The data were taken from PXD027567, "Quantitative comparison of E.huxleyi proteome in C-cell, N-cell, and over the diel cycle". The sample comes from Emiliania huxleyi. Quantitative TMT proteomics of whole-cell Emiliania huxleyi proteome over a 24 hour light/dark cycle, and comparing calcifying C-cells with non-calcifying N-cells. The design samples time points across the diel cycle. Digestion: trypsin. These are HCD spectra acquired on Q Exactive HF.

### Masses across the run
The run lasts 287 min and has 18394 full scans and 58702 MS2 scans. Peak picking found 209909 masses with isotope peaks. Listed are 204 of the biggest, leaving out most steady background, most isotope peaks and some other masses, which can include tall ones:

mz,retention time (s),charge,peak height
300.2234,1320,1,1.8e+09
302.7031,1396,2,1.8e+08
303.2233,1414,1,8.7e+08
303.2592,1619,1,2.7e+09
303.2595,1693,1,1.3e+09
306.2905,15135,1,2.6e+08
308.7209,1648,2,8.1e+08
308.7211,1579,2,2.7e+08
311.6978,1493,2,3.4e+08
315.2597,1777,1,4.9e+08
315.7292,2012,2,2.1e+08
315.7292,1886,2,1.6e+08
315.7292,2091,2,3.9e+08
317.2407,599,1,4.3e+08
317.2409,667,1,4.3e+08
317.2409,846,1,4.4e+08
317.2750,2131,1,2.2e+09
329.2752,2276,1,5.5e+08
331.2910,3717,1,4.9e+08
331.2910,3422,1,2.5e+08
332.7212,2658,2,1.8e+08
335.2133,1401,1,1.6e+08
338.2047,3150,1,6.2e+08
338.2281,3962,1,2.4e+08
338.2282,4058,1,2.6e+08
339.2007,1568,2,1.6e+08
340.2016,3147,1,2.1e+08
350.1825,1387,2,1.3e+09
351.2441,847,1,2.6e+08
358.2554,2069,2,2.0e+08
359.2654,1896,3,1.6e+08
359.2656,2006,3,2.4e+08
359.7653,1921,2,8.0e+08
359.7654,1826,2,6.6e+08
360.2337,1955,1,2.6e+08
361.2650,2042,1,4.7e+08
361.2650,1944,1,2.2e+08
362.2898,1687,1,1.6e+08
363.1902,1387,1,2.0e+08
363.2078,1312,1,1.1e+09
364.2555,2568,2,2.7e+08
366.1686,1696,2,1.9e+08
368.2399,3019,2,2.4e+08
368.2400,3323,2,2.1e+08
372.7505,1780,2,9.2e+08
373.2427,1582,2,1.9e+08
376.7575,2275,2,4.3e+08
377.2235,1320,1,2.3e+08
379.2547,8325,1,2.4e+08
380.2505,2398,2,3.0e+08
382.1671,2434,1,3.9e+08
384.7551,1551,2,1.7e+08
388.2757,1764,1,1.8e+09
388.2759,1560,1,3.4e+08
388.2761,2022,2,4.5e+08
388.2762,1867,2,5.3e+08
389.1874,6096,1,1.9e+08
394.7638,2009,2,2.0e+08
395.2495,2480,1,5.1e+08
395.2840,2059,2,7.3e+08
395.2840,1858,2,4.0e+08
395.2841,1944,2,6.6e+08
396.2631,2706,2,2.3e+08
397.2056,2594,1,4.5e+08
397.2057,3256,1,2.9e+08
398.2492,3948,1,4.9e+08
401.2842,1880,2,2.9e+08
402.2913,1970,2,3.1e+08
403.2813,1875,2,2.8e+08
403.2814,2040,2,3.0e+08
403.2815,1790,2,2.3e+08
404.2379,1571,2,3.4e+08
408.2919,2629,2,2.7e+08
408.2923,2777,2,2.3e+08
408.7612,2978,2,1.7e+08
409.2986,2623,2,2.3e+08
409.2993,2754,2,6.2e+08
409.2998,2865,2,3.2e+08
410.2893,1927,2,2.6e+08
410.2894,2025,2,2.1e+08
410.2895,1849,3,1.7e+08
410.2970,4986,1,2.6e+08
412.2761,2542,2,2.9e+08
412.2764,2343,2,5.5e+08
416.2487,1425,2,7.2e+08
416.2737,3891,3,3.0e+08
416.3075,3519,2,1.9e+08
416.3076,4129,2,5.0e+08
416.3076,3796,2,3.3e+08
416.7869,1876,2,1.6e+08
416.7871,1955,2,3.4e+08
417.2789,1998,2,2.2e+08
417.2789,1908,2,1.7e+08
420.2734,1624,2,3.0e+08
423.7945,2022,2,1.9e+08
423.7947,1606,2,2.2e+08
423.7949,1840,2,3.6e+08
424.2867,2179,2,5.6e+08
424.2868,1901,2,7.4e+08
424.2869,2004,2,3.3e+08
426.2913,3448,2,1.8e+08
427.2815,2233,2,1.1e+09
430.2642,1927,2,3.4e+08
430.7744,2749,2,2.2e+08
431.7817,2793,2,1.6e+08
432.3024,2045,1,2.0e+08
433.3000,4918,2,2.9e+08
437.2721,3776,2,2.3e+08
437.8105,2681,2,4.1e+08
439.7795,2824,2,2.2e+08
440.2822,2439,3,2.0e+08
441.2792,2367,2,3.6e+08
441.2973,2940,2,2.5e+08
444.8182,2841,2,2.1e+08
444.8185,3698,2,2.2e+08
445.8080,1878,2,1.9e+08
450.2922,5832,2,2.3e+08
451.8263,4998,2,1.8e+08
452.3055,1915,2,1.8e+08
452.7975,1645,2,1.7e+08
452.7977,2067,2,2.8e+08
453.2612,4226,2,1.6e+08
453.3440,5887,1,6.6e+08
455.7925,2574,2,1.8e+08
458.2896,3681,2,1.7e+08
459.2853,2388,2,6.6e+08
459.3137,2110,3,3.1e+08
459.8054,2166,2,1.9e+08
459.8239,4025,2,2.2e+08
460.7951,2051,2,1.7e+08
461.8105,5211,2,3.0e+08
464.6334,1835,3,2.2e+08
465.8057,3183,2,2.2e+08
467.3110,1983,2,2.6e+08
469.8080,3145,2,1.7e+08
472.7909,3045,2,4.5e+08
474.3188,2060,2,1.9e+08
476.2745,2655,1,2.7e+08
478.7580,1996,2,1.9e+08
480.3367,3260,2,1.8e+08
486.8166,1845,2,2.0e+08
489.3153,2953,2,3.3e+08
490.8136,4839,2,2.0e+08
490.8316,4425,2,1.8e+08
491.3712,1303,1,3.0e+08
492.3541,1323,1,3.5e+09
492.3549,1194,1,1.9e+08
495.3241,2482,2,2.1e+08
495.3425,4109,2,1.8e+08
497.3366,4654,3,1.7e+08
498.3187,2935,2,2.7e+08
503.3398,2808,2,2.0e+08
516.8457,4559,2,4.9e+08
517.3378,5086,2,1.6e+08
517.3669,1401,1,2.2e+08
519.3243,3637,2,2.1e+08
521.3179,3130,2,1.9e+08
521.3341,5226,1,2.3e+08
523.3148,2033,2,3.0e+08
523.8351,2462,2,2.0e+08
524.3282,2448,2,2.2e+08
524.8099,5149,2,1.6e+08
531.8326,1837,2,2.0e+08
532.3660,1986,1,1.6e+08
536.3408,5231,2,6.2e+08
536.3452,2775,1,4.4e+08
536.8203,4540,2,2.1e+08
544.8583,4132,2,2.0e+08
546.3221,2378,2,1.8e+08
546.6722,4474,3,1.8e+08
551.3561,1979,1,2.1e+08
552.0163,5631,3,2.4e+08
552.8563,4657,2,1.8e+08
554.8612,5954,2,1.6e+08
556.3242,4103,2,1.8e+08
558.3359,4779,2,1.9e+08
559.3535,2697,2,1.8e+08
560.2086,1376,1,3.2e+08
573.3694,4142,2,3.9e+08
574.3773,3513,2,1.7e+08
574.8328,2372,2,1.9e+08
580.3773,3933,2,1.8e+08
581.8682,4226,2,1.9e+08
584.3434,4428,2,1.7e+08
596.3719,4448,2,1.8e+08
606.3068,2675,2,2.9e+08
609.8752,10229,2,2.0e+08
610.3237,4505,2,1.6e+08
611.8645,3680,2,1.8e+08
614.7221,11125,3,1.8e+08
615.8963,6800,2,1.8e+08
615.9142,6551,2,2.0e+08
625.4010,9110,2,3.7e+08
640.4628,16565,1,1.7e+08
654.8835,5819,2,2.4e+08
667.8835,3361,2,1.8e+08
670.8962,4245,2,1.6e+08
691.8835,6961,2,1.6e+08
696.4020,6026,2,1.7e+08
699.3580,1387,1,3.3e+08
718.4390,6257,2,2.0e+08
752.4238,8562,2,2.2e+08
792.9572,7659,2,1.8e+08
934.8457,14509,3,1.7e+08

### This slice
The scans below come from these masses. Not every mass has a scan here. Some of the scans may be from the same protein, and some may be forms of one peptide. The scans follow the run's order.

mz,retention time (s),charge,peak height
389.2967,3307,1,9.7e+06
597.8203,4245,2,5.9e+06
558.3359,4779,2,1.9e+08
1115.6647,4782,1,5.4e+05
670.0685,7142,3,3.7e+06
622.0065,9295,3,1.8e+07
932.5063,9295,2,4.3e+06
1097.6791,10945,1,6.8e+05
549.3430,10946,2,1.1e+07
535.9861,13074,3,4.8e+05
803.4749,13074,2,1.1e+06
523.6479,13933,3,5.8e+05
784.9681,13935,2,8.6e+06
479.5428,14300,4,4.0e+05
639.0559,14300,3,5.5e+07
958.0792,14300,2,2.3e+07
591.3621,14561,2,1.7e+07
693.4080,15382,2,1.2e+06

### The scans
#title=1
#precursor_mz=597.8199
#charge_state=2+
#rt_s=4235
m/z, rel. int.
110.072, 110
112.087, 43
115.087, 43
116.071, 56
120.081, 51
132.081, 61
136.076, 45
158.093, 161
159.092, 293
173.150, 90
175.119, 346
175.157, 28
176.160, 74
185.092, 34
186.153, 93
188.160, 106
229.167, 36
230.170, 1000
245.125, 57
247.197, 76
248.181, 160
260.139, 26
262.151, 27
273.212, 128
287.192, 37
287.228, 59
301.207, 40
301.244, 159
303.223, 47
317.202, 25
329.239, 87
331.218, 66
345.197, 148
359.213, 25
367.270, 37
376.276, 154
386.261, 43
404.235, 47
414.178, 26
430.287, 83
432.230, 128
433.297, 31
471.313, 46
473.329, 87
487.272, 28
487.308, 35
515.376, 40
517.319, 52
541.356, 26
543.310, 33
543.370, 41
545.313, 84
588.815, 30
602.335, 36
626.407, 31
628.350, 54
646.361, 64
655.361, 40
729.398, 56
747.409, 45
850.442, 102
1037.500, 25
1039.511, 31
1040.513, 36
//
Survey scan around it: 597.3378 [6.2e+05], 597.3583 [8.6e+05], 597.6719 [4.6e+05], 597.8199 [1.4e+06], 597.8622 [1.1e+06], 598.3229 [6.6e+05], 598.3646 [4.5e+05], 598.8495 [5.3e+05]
Marked peaks:
175.119 y1
262.151 y2
850.442 y7
345.197 b1
432.230 b2
545.313 b3
646.361 b4
747.409 b5
158.093 y1-NH3
245.125 y2-NH3
628.350 b4-H2O
729.398 b5-H2O
317.202 a1
404.235 a2
517.319 a3
588.815 parent-H2O++
112.087 R-NH3 immonium
159.092 W immonium
230.170 tag ion
First choice: [TMT6plex]-DSITTWSR
Assignment confidence: 99%
Source protein: Small ribosomal subunit protein uS19c (rps19, Q4G361)

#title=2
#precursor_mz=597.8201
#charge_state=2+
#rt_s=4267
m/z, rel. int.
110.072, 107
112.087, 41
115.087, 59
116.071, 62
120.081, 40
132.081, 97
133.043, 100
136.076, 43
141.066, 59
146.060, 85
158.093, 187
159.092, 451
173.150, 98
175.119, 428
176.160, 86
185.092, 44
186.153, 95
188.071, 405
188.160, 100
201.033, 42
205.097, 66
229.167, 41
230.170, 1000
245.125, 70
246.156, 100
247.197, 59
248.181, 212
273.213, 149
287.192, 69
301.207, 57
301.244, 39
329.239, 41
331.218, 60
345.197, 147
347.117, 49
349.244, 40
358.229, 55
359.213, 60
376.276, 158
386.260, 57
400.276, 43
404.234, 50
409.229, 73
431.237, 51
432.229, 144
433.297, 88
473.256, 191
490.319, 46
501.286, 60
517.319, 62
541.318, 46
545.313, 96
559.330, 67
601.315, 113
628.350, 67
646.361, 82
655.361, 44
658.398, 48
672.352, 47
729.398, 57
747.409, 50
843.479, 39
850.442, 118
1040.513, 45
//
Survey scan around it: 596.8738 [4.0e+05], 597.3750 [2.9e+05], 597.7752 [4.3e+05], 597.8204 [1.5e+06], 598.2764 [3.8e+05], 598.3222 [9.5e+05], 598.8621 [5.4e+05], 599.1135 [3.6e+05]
Same precursor as scan 1. Recurring here: that scan's b1, b2, b3, b4, b5, y1 and y7.
Marked peaks:
175.119 y1
850.442 y7
345.197 b1
432.229 b2
545.313 b3
646.361 b4
747.409 b5
158.093 y1-NH3
245.125 y2-NH3
628.350 b4-H2O
729.398 b5-H2O
404.234 a2
517.319 a3
112.087 R-NH3 immonium
159.092 W immonium
230.170 tag ion
First choice: [TMT6plex]-DSITTWSR
Assignment confidence: 99%
Source protein: Small ribosomal subunit protein uS19c (rps19, Q4G361)

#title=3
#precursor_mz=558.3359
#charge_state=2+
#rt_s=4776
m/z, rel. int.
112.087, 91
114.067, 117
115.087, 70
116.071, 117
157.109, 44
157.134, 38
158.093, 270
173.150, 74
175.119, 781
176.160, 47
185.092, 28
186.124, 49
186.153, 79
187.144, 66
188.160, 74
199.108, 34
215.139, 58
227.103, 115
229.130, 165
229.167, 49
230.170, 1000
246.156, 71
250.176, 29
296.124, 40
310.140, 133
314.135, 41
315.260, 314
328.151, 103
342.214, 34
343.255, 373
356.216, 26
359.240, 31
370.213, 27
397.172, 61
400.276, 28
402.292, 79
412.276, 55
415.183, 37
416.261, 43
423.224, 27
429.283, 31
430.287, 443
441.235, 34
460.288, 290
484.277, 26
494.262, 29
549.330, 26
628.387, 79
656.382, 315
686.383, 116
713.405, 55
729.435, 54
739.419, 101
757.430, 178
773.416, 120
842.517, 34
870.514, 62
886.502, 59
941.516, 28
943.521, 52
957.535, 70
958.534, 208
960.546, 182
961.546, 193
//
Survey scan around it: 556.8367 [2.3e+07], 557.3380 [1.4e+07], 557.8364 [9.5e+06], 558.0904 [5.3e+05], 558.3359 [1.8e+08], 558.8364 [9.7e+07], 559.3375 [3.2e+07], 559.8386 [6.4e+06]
Marked peaks:
175.119 y1
246.156 y2
359.240 y3
460.288 y4
686.383 y6
773.416 y7
343.255 b1
430.287 b2
656.382 b4
757.430 b5
870.514 b6
157.109 y1-H2O
158.093 y1-NH3
229.130 y2-NH3
342.214 y3-NH3
412.276 b2-H2O
739.419 b5-H2O
315.260 a1
402.292 a2
628.387 a4
729.435 a5
842.517 a6
549.330 parent-H2O++
185.092 int. SP
187.144 int. TL-CO
199.108 int. PE-CO
215.139 int. TL
227.103 int. PE
296.124 int. SPE-H2O
310.140 int. PET-H2O
314.135 int. SPE
328.151 int. PET
415.183 int. SPET
441.235 int. PETL
112.087 R-NH3 immonium
230.170 tag ion
First choice: [TMT6plex]-LSPETLAR
Assignment confidence: 99%
Source protein: Light harvesting protein (Lhcf10_2, R1DCN2)

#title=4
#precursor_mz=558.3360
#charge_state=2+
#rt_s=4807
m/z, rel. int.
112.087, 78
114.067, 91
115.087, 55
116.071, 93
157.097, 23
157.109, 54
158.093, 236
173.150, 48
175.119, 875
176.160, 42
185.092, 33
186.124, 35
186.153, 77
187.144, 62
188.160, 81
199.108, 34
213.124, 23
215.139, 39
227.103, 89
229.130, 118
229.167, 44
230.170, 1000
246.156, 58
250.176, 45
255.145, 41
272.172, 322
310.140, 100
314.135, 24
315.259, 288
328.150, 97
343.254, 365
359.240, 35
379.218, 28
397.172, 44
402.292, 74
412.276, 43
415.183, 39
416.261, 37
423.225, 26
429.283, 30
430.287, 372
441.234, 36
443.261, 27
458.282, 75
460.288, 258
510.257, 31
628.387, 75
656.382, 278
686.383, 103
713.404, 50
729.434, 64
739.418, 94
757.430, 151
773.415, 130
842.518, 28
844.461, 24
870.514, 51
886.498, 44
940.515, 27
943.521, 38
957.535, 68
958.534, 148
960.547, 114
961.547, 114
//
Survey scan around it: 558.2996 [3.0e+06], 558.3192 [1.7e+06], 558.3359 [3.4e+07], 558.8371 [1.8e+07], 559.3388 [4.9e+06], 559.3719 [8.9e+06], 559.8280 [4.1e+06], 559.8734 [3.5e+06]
The same precursor as scan 3. The peaks in common include that scan's b5, b6, y1, y2, y3, y4, y6 and y7.
Marked peaks:
175.119 y1
246.156 y2
359.240 y3
460.288 y4
686.383 y6
773.415 y7
343.254 b1
430.287 b2
656.382 b4
757.430 b5
870.514 b6
157.109 y1-H2O
158.093 y1-NH3
229.130 y2-NH3
443.261 y4-NH3
412.276 b2-H2O
739.418 b5-H2O
315.259 a1
402.292 a2
628.387 a4
729.434 a5
842.518 a6
157.097 int. SP-CO
185.092 int. SP
187.144 int. TL-CO
199.108 int. PE-CO
215.139 int. TL
227.103 int. PE
310.140 int. PET-H2O
314.135 int. SPE
328.150 int. PET
415.183 int. SPET
441.234 int. PETL
112.087 R-NH3 immonium
230.170 tag ion
First choice: [TMT6plex]-LSPETLAR
Assignment confidence: 99%
Source protein: Light harvesting protein (Lhcf10_2, R1DCN2)

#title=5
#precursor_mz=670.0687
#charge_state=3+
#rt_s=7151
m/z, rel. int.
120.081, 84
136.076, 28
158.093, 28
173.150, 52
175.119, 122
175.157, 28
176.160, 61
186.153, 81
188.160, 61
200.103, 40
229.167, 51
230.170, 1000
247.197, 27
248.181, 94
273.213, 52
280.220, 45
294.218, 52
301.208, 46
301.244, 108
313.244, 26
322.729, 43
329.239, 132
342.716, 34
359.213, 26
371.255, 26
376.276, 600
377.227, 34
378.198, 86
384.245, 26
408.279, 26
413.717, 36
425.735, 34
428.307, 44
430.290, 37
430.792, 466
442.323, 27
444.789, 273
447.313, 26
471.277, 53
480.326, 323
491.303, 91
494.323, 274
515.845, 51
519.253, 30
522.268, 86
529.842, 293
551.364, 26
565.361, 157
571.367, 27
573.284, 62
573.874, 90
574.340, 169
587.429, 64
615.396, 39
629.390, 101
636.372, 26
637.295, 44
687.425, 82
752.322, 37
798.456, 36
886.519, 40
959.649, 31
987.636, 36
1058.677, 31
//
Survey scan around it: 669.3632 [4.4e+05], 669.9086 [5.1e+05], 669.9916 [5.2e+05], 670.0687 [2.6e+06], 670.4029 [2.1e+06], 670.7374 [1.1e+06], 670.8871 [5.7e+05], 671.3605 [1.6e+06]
Marked peaks:
376.276 y1
491.303 y2
587.429 b1
294.218 b1++
322.729 b2++
371.255 b3++
444.789 b4++
987.636 b5
494.323 b5++
1058.677 b6
529.842 b6++
565.361 b7++
629.390 b8++
574.340 y3-CH4SO
687.425 y4-CH4SO
886.519 y6-CH4SO
959.649 a5
120.081 F immonium
230.170 tag ion
First choice: [TMT6plex]-K[TMT6plex]GPFVAAQLM[Oxidation]DK[TMT6plex]
Assignment confidence: 99%
Source protein: Small ribosomal subunit protein uS19c (rps19, Q4G361)

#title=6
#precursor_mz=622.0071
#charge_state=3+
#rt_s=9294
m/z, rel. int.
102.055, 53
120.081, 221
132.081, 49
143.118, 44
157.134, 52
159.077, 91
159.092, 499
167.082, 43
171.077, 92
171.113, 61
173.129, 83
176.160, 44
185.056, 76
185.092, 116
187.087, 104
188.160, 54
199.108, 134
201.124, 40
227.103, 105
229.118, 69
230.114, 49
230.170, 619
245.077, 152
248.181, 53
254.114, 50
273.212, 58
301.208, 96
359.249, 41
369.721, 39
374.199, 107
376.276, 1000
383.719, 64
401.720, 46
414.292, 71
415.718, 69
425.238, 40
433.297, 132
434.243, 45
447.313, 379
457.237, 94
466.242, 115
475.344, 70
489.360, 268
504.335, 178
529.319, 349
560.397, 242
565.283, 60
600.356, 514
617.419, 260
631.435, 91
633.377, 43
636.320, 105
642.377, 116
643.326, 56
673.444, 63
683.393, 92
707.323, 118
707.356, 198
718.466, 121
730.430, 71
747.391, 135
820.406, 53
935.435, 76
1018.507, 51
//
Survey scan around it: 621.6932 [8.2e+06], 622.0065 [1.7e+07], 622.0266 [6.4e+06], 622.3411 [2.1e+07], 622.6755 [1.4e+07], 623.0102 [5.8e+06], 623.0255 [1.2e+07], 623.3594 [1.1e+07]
Marked peaks:
376.276 y1
433.297 y2
504.335 y3
633.377 y4
730.430 y5
565.283 b3
636.320 b4
707.356 b5
359.249 y1-NH3
102.055 E immonium
159.092 W immonium
230.170 tag ion
First choice: [TMT6plex]-DGYAAWAAVPEAGK[TMT6plex]
Assignment confidence: 99%
Source protein: Light harvesting protein (Lhcf10_2, R1DCN2)
Probable co-eluting peptide: [TMT6plex]-M[Oxidation]NTDLDEAVALAK[TMT6plex] (3+, m/z 622.34): y2 447.313, y3 560.397, y4 631.435, b4 707.323, b5 820.406, b6 935.435

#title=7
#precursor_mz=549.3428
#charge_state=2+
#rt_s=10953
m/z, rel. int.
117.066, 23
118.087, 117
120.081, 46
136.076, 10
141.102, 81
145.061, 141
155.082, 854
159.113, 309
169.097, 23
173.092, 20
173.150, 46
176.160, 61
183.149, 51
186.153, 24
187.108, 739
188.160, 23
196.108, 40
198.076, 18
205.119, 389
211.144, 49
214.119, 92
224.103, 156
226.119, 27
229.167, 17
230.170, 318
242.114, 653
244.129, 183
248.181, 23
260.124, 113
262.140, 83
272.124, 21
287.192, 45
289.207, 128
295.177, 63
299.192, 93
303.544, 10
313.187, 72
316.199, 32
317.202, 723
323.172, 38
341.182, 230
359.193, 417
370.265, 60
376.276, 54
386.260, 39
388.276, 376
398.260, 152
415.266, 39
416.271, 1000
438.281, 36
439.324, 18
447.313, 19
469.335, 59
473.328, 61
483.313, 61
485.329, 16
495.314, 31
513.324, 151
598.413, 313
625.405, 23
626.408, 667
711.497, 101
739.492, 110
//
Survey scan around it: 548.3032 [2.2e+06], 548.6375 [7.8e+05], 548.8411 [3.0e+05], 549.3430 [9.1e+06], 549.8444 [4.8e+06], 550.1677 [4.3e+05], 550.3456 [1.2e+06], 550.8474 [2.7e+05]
Marked peaks:
118.087 y1
205.119 y2
262.140 y3
359.193 y4
317.202 b1
416.271 b2
513.324 b3
626.408 b4
739.492 b5
187.108 y2-H2O
244.129 y3-H2O
341.182 y4-H2O
398.260 b2-H2O
495.314 b3-H2O
289.207 a1
388.276 a2
485.329 a3
598.413 a4
711.497 a5
117.066 int. GS-CO
145.061 int. GS
155.082 int. PG
183.149 int. PL-CO
211.144 int. PL
224.103 int. PGS-H2O
242.114 int. PGS
230.170 tag ion
First choice: [TMT6plex]-SVPLLPGSV
Assignment confidence: 99%
Source protein: Light harvesting protein (Lhcf10_2, R1DCN2)

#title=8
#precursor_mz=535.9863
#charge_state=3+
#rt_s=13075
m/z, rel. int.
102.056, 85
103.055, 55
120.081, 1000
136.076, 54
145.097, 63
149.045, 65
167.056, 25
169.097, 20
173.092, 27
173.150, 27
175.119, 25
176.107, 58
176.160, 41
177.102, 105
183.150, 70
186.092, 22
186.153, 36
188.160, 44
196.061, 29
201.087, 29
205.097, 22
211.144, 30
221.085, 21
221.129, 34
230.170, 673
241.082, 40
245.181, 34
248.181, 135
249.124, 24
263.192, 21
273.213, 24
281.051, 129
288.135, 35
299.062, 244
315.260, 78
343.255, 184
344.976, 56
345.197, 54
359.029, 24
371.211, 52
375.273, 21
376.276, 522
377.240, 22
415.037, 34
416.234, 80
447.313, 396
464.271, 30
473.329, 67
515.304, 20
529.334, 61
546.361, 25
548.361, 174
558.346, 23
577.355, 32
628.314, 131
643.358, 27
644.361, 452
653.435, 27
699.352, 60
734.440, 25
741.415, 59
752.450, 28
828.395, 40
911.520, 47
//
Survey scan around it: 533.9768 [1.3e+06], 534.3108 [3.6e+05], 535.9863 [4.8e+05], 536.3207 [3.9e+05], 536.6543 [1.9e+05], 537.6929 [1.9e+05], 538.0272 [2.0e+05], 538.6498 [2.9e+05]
Marked peaks:
376.276 y1
447.313 y2
548.361 y3
752.450 y5
343.255 b1
529.334 b2
644.361 b3
741.415 b4
911.520 b6
734.440 y5-H2O
315.260 a1
145.097 int. TA-CO
173.092 int. TA
177.102 int. GF-CO
183.150 int. PL-CO
205.097 int. GF
211.144 int. PL
221.129 int. FT-CO
249.124 int. FT
120.081 F immonium
230.170 tag ion
First choice: [TMT6plex]-LWDPLGFTAK[TMT6plex]
Assignment confidence: 99%
Source protein: Light harvesting protein (Lhcf10_2, R1DCN2)

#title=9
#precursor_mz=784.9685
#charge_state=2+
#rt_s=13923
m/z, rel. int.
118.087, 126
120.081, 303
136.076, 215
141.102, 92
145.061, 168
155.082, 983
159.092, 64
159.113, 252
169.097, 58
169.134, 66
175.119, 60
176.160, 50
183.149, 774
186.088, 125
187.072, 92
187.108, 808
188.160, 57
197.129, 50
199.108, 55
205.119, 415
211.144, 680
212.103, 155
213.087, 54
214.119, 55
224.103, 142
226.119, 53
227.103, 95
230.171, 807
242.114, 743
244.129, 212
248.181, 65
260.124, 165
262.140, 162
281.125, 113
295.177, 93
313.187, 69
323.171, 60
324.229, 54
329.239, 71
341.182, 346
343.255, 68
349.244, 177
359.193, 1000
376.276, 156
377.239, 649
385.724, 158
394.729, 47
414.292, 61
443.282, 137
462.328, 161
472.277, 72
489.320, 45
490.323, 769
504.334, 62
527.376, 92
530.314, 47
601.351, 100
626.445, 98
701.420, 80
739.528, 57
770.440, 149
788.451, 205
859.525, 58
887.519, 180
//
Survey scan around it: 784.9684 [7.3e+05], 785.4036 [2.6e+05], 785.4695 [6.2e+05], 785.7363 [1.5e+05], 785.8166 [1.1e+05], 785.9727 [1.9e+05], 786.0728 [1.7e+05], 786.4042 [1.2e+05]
Against scan 7, the neutral mass is about 471.25 Da heavier. Recurring here: that scan's y1, y2, y3 and y4. Shifted by that mass: scan 7's b1 to 788.451 (b5 here), b2 to 887.519 (b6 here).
Marked peaks:
118.087 y1
205.119 y2
262.140 y3
359.193 y4
472.277 y5
377.239 b1
490.323 b2
701.420 b4
788.451 b5
887.519 b6
187.108 y2-H2O
244.129 y3-H2O
341.182 y4-H2O
770.440 b5-H2O
349.244 a1
462.328 a2
859.525 a6
145.061 int. GS
155.082 int. PG
169.134 int. VP-CO
183.149 int. IP-CO
197.129 int. VP
211.144 int. IP
212.103 int. PN
224.103 int. PGS-H2O
242.114 int. PGS
324.229 int. PLL
120.081 F immonium
230.171 tag ion
First choice: [TMT6plex]-FIPNSVPLLPGSV
Assignment confidence: 99%
Source protein: Light harvesting protein (Lhcf10_2, R1DCN2)

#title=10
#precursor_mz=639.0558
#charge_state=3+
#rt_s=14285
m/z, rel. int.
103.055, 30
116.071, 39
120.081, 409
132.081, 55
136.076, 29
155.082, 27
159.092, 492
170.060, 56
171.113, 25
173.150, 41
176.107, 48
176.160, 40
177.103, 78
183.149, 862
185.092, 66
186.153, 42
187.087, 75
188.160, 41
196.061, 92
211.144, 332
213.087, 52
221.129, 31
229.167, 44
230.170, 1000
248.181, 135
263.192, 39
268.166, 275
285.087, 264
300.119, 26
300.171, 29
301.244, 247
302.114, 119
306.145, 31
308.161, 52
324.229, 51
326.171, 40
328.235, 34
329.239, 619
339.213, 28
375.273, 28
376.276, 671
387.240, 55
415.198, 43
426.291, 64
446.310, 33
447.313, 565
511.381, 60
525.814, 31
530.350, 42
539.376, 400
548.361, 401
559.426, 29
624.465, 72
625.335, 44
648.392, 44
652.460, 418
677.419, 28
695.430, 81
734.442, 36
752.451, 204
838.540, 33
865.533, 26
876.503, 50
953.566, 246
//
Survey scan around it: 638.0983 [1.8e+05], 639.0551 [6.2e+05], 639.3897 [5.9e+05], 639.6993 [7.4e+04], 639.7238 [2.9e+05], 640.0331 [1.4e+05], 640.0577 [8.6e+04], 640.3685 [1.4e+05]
Compared with scan 8, the neutral mass is about 309.21 Da heavier. Recurring here: that scan's y1, y2, y3 and y5. Moved by the same mass: that scan's b1 to 652.460 (b4 here), b2 to 838.540 (b5 here), b3 to 953.566 (b6 here).
Marked peaks:
376.276 y1
447.313 y2
548.361 y3
695.430 y4
752.451 y5
865.533 y6
329.239 b1
426.291 b2
539.376 b3
652.460 b4
838.540 b5
953.566 b6
530.350 y3-H2O
677.419 y4-H2O
339.213 y4-H2O++
734.442 y5-H2O
301.244 a1
511.381 a3
624.465 a4
171.113 int. LG
183.149 int. PL-CO
185.092 int. DP-CO
211.144 int. PL
213.087 int. DP
268.166 int. PLG
300.171 int. LW
302.114 int. WD
306.145 int. GFT
324.229 int. PLL
326.171 int. DPL
415.198 int. LWD
625.335 int. PLLWD
120.081 F immonium
159.092 W immonium
230.170 tag ion
First choice: [TMT6plex]-VPLLWDPLGFTAK[TMT6plex]
Assignment confidence: 99%
Source protein: Light harvesting protein (Lhcf10_2, R1DCN2)

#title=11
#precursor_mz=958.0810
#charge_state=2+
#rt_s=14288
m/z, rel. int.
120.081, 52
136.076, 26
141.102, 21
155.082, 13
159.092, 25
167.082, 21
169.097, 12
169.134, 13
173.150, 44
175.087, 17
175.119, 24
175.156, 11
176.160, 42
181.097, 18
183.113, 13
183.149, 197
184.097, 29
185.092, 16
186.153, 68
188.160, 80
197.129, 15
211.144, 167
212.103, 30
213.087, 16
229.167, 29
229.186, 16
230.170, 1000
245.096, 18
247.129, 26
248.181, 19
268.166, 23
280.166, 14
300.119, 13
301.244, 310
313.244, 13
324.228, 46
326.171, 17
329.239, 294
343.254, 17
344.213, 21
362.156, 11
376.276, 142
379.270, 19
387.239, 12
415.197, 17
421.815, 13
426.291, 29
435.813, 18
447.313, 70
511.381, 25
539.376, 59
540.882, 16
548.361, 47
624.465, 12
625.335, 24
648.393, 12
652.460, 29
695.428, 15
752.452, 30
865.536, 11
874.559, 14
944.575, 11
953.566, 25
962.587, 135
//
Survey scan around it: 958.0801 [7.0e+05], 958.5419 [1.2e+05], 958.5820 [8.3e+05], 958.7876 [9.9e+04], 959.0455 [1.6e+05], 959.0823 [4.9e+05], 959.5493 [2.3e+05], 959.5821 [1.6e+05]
The same neutral mass as scan 10, in a different charge state and at about the same time. Shared peaks include that scan's b4, b6, y1, y2, y3, y4, y5 and y6.
Marked peaks:
376.276 y1
447.313 y2
548.361 y3
695.428 y4
752.452 y5
865.536 y6
962.587 y7
329.239 b1
426.291 b2
539.376 b3
652.460 b4
953.566 b6
944.575 y7-H2O
301.244 a1
511.381 a3
624.465 a4
268.166 int. PLG
324.228 int. PLL
326.171 int. DPL
415.197 int. LWD
625.335 int. PLLWD
120.081 F immonium
159.092 W immonium
230.170 tag ion
First choice: [TMT6plex]-VPLLWDPLGFTAK[TMT6plex]
Assignment confidence: 99%
Source protein: Light harvesting protein (Lhcf10_2, R1DCN2)

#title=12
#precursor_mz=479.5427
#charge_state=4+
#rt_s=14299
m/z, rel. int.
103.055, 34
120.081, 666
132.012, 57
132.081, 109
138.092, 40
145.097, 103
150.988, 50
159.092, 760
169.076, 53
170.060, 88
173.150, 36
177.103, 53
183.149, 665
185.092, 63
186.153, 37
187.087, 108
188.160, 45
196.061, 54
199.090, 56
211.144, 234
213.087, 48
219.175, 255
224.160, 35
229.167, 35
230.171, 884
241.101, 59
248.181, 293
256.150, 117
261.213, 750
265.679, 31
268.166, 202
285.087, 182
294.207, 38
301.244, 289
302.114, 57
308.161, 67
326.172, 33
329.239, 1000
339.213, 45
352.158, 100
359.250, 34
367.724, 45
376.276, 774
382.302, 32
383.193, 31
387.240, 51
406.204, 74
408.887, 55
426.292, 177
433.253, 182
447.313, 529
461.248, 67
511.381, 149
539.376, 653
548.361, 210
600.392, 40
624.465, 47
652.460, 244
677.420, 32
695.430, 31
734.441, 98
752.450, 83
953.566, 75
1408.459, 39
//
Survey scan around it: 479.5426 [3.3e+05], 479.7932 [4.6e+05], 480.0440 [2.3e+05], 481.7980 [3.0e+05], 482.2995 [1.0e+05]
The same neutral mass as scan 10, at another charge and at about the same time. The peaks in common include scan 10's b3, b4, b6, y1, y2, y3, y4 and y5.
Marked peaks:
376.276 y1
447.313 y2
224.160 y2++
548.361 y3
695.430 y4
752.450 y5
329.239 b1
426.292 b2
539.376 b3
652.460 b4
953.566 b6
359.250 y1-NH3
265.679 y3-H2O++
677.420 y4-H2O
339.213 y4-H2O++
734.441 y5-H2O
367.724 y5-H2O++
301.244 a1
511.381 a3
624.465 a4
183.149 int. PL-CO
185.092 int. DP-CO
211.144 int. PL
213.087 int. DP
268.166 int. PLG
302.114 int. WD
326.172 int. DPL
383.193 int. DPLG
120.081 F immonium
159.092 W immonium
230.171 tag ion
First choice: [TMT6plex]-VPLLWDPLGFTAK[TMT6plex]
Assignment confidence: 99%
Source protein: Light harvesting protein (Lhcf10_2, R1DCN2)

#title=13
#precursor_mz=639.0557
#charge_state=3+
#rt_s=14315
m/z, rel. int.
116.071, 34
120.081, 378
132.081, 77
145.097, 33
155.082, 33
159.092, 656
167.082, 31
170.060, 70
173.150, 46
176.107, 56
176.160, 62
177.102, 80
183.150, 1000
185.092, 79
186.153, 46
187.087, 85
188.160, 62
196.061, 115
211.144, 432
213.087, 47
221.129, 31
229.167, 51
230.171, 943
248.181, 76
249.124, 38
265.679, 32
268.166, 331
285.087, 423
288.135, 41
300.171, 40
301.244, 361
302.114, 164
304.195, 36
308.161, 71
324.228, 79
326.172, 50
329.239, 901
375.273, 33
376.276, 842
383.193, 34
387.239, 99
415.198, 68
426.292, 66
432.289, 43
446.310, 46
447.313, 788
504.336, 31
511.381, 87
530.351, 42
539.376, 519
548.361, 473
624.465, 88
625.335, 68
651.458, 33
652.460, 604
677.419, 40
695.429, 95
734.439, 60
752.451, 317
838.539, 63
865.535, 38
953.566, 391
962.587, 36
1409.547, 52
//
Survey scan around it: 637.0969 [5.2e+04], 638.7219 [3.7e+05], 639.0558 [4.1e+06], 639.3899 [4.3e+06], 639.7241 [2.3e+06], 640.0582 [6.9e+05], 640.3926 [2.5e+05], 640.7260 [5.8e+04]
The same precursor as scan 10 and at about the same time. The peaks in common include scan 10's b5, b6, y1, y2, y3, y4, y5 and y6.
Marked peaks:
376.276 y1
447.313 y2
548.361 y3
695.429 y4
752.451 y5
865.535 y6
962.587 y7
329.239 b1
426.292 b2
539.376 b3
652.460 b4
838.539 b5
953.566 b6
530.351 y3-H2O
265.679 y3-H2O++
677.419 y4-H2O
734.439 y5-H2O
301.244 a1
511.381 a3
624.465 a4
183.150 int. PL-CO
185.092 int. DP-CO
211.144 int. PL
213.087 int. DP
221.129 int. FT-CO
249.124 int. FT
268.166 int. PLG
300.171 int. LW
302.114 int. WD
324.228 int. PLL
326.172 int. DPL
383.193 int. DPLG
415.198 int. LWD
625.335 int. PLLWD
120.081 F immonium
159.092 W immonium
230.171 tag ion
First choice: [TMT6plex]-VPLLWDPLGFTAK[TMT6plex]
Assignment confidence: 99%
Source protein: Light harvesting protein (Lhcf10_2, R1DCN2)

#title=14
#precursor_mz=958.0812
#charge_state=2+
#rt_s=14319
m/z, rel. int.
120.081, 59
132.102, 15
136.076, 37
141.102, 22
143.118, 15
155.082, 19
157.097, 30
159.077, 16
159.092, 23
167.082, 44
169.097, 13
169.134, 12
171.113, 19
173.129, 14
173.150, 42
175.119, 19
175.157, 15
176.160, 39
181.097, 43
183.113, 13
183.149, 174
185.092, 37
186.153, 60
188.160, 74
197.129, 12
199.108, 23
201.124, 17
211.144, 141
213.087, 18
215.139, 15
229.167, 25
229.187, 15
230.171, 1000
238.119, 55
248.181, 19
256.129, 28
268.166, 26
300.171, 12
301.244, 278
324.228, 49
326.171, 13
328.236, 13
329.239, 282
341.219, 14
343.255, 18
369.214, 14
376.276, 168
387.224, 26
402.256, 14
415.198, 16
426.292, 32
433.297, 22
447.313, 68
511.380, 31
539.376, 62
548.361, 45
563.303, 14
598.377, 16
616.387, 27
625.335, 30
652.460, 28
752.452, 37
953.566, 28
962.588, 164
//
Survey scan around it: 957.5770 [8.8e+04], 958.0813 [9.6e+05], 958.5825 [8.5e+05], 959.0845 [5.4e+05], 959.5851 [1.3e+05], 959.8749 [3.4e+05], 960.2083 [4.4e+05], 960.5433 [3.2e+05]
Same precursor as scan 11. Recurring here: that scan's b3, b4, b6, y1, y2, y3, y5 and y7.
Marked peaks:
376.276 y1
447.313 y2
548.361 y3
752.452 y5
962.588 y7
329.239 b1
426.292 b2
539.376 b3
652.460 b4
953.566 b6
301.244 a1
511.380 a3
268.166 int. PLG
324.228 int. PLL
326.171 int. DPL
415.198 int. LWD
625.335 int. PLLWD
120.081 F immonium
159.092 W immonium
230.171 tag ion
First choice: [TMT6plex]-VPLLWDPLGFTAK[TMT6plex]
Assignment confidence: 99%
Source protein: Light harvesting protein (Lhcf10_2, R1DCN2)

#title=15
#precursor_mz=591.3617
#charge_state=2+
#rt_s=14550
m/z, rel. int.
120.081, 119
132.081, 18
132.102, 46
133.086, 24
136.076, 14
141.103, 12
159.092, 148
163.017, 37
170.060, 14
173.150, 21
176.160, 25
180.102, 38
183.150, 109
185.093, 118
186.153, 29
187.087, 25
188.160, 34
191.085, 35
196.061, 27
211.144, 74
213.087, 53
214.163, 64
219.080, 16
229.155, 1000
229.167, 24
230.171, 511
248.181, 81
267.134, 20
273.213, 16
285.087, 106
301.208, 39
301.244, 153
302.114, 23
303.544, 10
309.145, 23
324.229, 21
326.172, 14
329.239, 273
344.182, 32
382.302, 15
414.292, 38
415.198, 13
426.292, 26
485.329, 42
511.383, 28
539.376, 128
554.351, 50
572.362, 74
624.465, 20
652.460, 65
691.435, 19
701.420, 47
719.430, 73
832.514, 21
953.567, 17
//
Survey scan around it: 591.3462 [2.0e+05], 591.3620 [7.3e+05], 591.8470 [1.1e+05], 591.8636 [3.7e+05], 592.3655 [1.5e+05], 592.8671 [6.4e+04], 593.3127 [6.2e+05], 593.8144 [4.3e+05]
Compared with scan 12, the neutral mass is about 733.43 Da lighter. The peaks in common include scan 12's b1, b2, b3, b4 and b6.
Marked peaks:
132.102 y1
229.155 y2
344.182 y3
329.239 b1
426.292 b2
539.376 b3
652.460 b4
953.567 b6
211.144 y2-H2O
326.172 y3-H2O
301.244 a1
511.383 a3
624.465 a4
185.093 int. DP-CO
213.087 int. DP
302.114 int. WD
324.229 int. PLL
415.198 int. LWD
159.092 W immonium
230.171 tag ion
First choice: [TMT6plex]-VPLLWDPL
Assignment confidence: 99%
Source protein: Light harvesting protein (Lhcf10_2, R1DCN2)

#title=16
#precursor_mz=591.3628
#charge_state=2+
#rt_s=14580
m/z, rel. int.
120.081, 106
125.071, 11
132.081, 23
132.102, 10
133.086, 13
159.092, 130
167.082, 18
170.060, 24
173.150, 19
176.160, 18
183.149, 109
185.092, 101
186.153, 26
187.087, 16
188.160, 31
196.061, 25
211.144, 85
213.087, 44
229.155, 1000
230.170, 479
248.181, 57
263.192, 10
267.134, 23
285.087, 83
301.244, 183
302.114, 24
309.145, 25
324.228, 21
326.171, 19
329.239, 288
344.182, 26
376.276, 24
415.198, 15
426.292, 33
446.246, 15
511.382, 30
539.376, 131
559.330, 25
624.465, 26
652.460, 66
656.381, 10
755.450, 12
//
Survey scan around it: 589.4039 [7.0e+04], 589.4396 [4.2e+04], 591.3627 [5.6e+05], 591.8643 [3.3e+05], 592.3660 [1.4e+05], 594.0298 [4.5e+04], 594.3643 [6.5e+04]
Same precursor as scan 15. Recurring here: scan 15's b1, b2, b3, b4, y1, y2 and y3.
Marked peaks:
132.102 y1
229.155 y2
344.182 y3
329.239 b1
426.292 b2
539.376 b3
652.460 b4
211.144 y2-H2O
326.171 y3-H2O
301.244 a1
511.382 a3
624.465 a4
185.092 int. DP-CO
213.087 int. DP
302.114 int. WD
324.228 int. PLL
415.198 int. LWD
159.092 W immonium
230.170 tag ion
First choice: [TMT6plex]-VPLLWDPL
Assignment confidence: 99%
Source protein: Light harvesting protein (Lhcf10_2, R1DCN2)

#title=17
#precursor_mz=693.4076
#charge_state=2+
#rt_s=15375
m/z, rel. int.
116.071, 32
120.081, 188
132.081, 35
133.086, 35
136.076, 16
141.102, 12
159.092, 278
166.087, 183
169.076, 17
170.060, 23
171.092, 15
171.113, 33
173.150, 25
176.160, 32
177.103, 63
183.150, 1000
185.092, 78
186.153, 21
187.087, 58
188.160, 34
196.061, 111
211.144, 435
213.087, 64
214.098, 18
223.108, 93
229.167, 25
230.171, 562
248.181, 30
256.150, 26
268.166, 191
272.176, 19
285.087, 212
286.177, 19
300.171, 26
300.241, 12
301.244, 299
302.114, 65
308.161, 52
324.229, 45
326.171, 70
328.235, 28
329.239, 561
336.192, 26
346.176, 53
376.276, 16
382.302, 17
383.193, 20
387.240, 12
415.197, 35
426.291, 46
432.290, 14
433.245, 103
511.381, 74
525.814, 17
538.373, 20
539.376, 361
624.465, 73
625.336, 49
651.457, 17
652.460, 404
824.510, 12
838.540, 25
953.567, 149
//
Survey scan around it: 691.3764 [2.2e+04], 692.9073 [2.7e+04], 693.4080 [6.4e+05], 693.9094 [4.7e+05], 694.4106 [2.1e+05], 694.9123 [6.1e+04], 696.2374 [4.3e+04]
Relative to scan 16, this peptide measures about 204.09 Da heavier. Shared peaks include scan 16's b1, b2, b3 and b4. Shifted by that mass: that scan's y1 to 336.192 (y3 here), y2 to 433.245 (y4 here).
Marked peaks:
166.087 y1
223.108 y2
336.192 y3
433.245 y4
329.239 b1
426.291 b2
539.376 b3
652.460 b4
838.540 b5
953.567 b6
301.244 a1
511.381 a3
624.465 a4
171.113 int. LG
183.150 int. PL-CO
185.092 int. DP-CO
211.144 int. PL
213.087 int. DP
268.166 int. PLG
272.176 int. LW-CO
300.171 int. LW
302.114 int. WD
324.229 int. PLL
326.171 int. DPL
383.193 int. DPLG
415.197 int. LWD
625.336 int. PLLWD
120.081 F immonium
159.092 W immonium
230.171 tag ion
First choice: [TMT6plex]-VPLLWDPLGF
Assignment confidence: 99%
Source protein: Light harvesting protein (Lhcf10_2, R1DCN2)

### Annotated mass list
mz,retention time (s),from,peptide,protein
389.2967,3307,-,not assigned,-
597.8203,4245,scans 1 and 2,[TMT6plex]-DSITTWSR,rps19
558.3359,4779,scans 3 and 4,[TMT6plex]-LSPETLAR,Light harvesting protein (R1DCN2)
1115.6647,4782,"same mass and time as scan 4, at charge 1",[TMT6plex]-LSPETLAR,Light harvesting protein (R1DCN2)
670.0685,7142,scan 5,[TMT6plex]-K[TMT6plex]GPFVAAQLM[Oxidation]DK[TMT6plex],rps19
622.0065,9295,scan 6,[TMT6plex]-DGYAAWAAVPEAGK[TMT6plex],Light harvesting protein (R1DCN2)
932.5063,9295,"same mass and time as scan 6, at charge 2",[TMT6plex]-DGYAAWAAVPEAGK[TMT6plex],Light harvesting protein (R1DCN2)
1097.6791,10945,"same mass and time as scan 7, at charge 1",[TMT6plex]-SVPLLPGSV,Light harvesting protein (R1DCN2)
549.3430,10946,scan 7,[TMT6plex]-SVPLLPGSV,Light harvesting protein (R1DCN2)
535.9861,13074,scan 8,[TMT6plex]-LWDPLGFTAK[TMT6plex],Light harvesting protein (R1DCN2)
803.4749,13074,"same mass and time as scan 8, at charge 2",[TMT6plex]-LWDPLGFTAK[TMT6plex],Light harvesting protein (R1DCN2)
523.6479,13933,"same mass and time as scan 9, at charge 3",[TMT6plex]-FIPNSVPLLPGSV,Light harvesting protein (R1DCN2)
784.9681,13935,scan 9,[TMT6plex]-FIPNSVPLLPGSV,Light harvesting protein (R1DCN2)
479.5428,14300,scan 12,[TMT6plex]-VPLLWDPLGFTAK[TMT6plex],Light harvesting protein (R1DCN2)
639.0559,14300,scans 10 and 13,[TMT6plex]-VPLLWDPLGFTAK[TMT6plex],Light harvesting protein (R1DCN2)
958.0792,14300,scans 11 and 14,[TMT6plex]-VPLLWDPLGFTAK[TMT6plex],Light harvesting protein (R1DCN2)
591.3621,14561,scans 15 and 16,[TMT6plex]-VPLLWDPL,Light harvesting protein (R1DCN2)
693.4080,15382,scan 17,[TMT6plex]-VPLLWDPLGF,Light harvesting protein (R1DCN2)

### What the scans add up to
- Scans 1, 2 and 5: 2 peptides of Small ribosomal subunit protein uS19c (rps19, Q4G361). These scans cover residues 7-18 and 29-36 of its 92 residues.
- Scans 3, 4, 6, 7, 8, 9, 10, 11, 12, 13, 14, 15, 16 and 17: 8 peptides of Light harvesting protein (Lhcf10_2, R1DCN2). These scans cover residues 110-123, 154-174 and 198-210 of its 210 residues.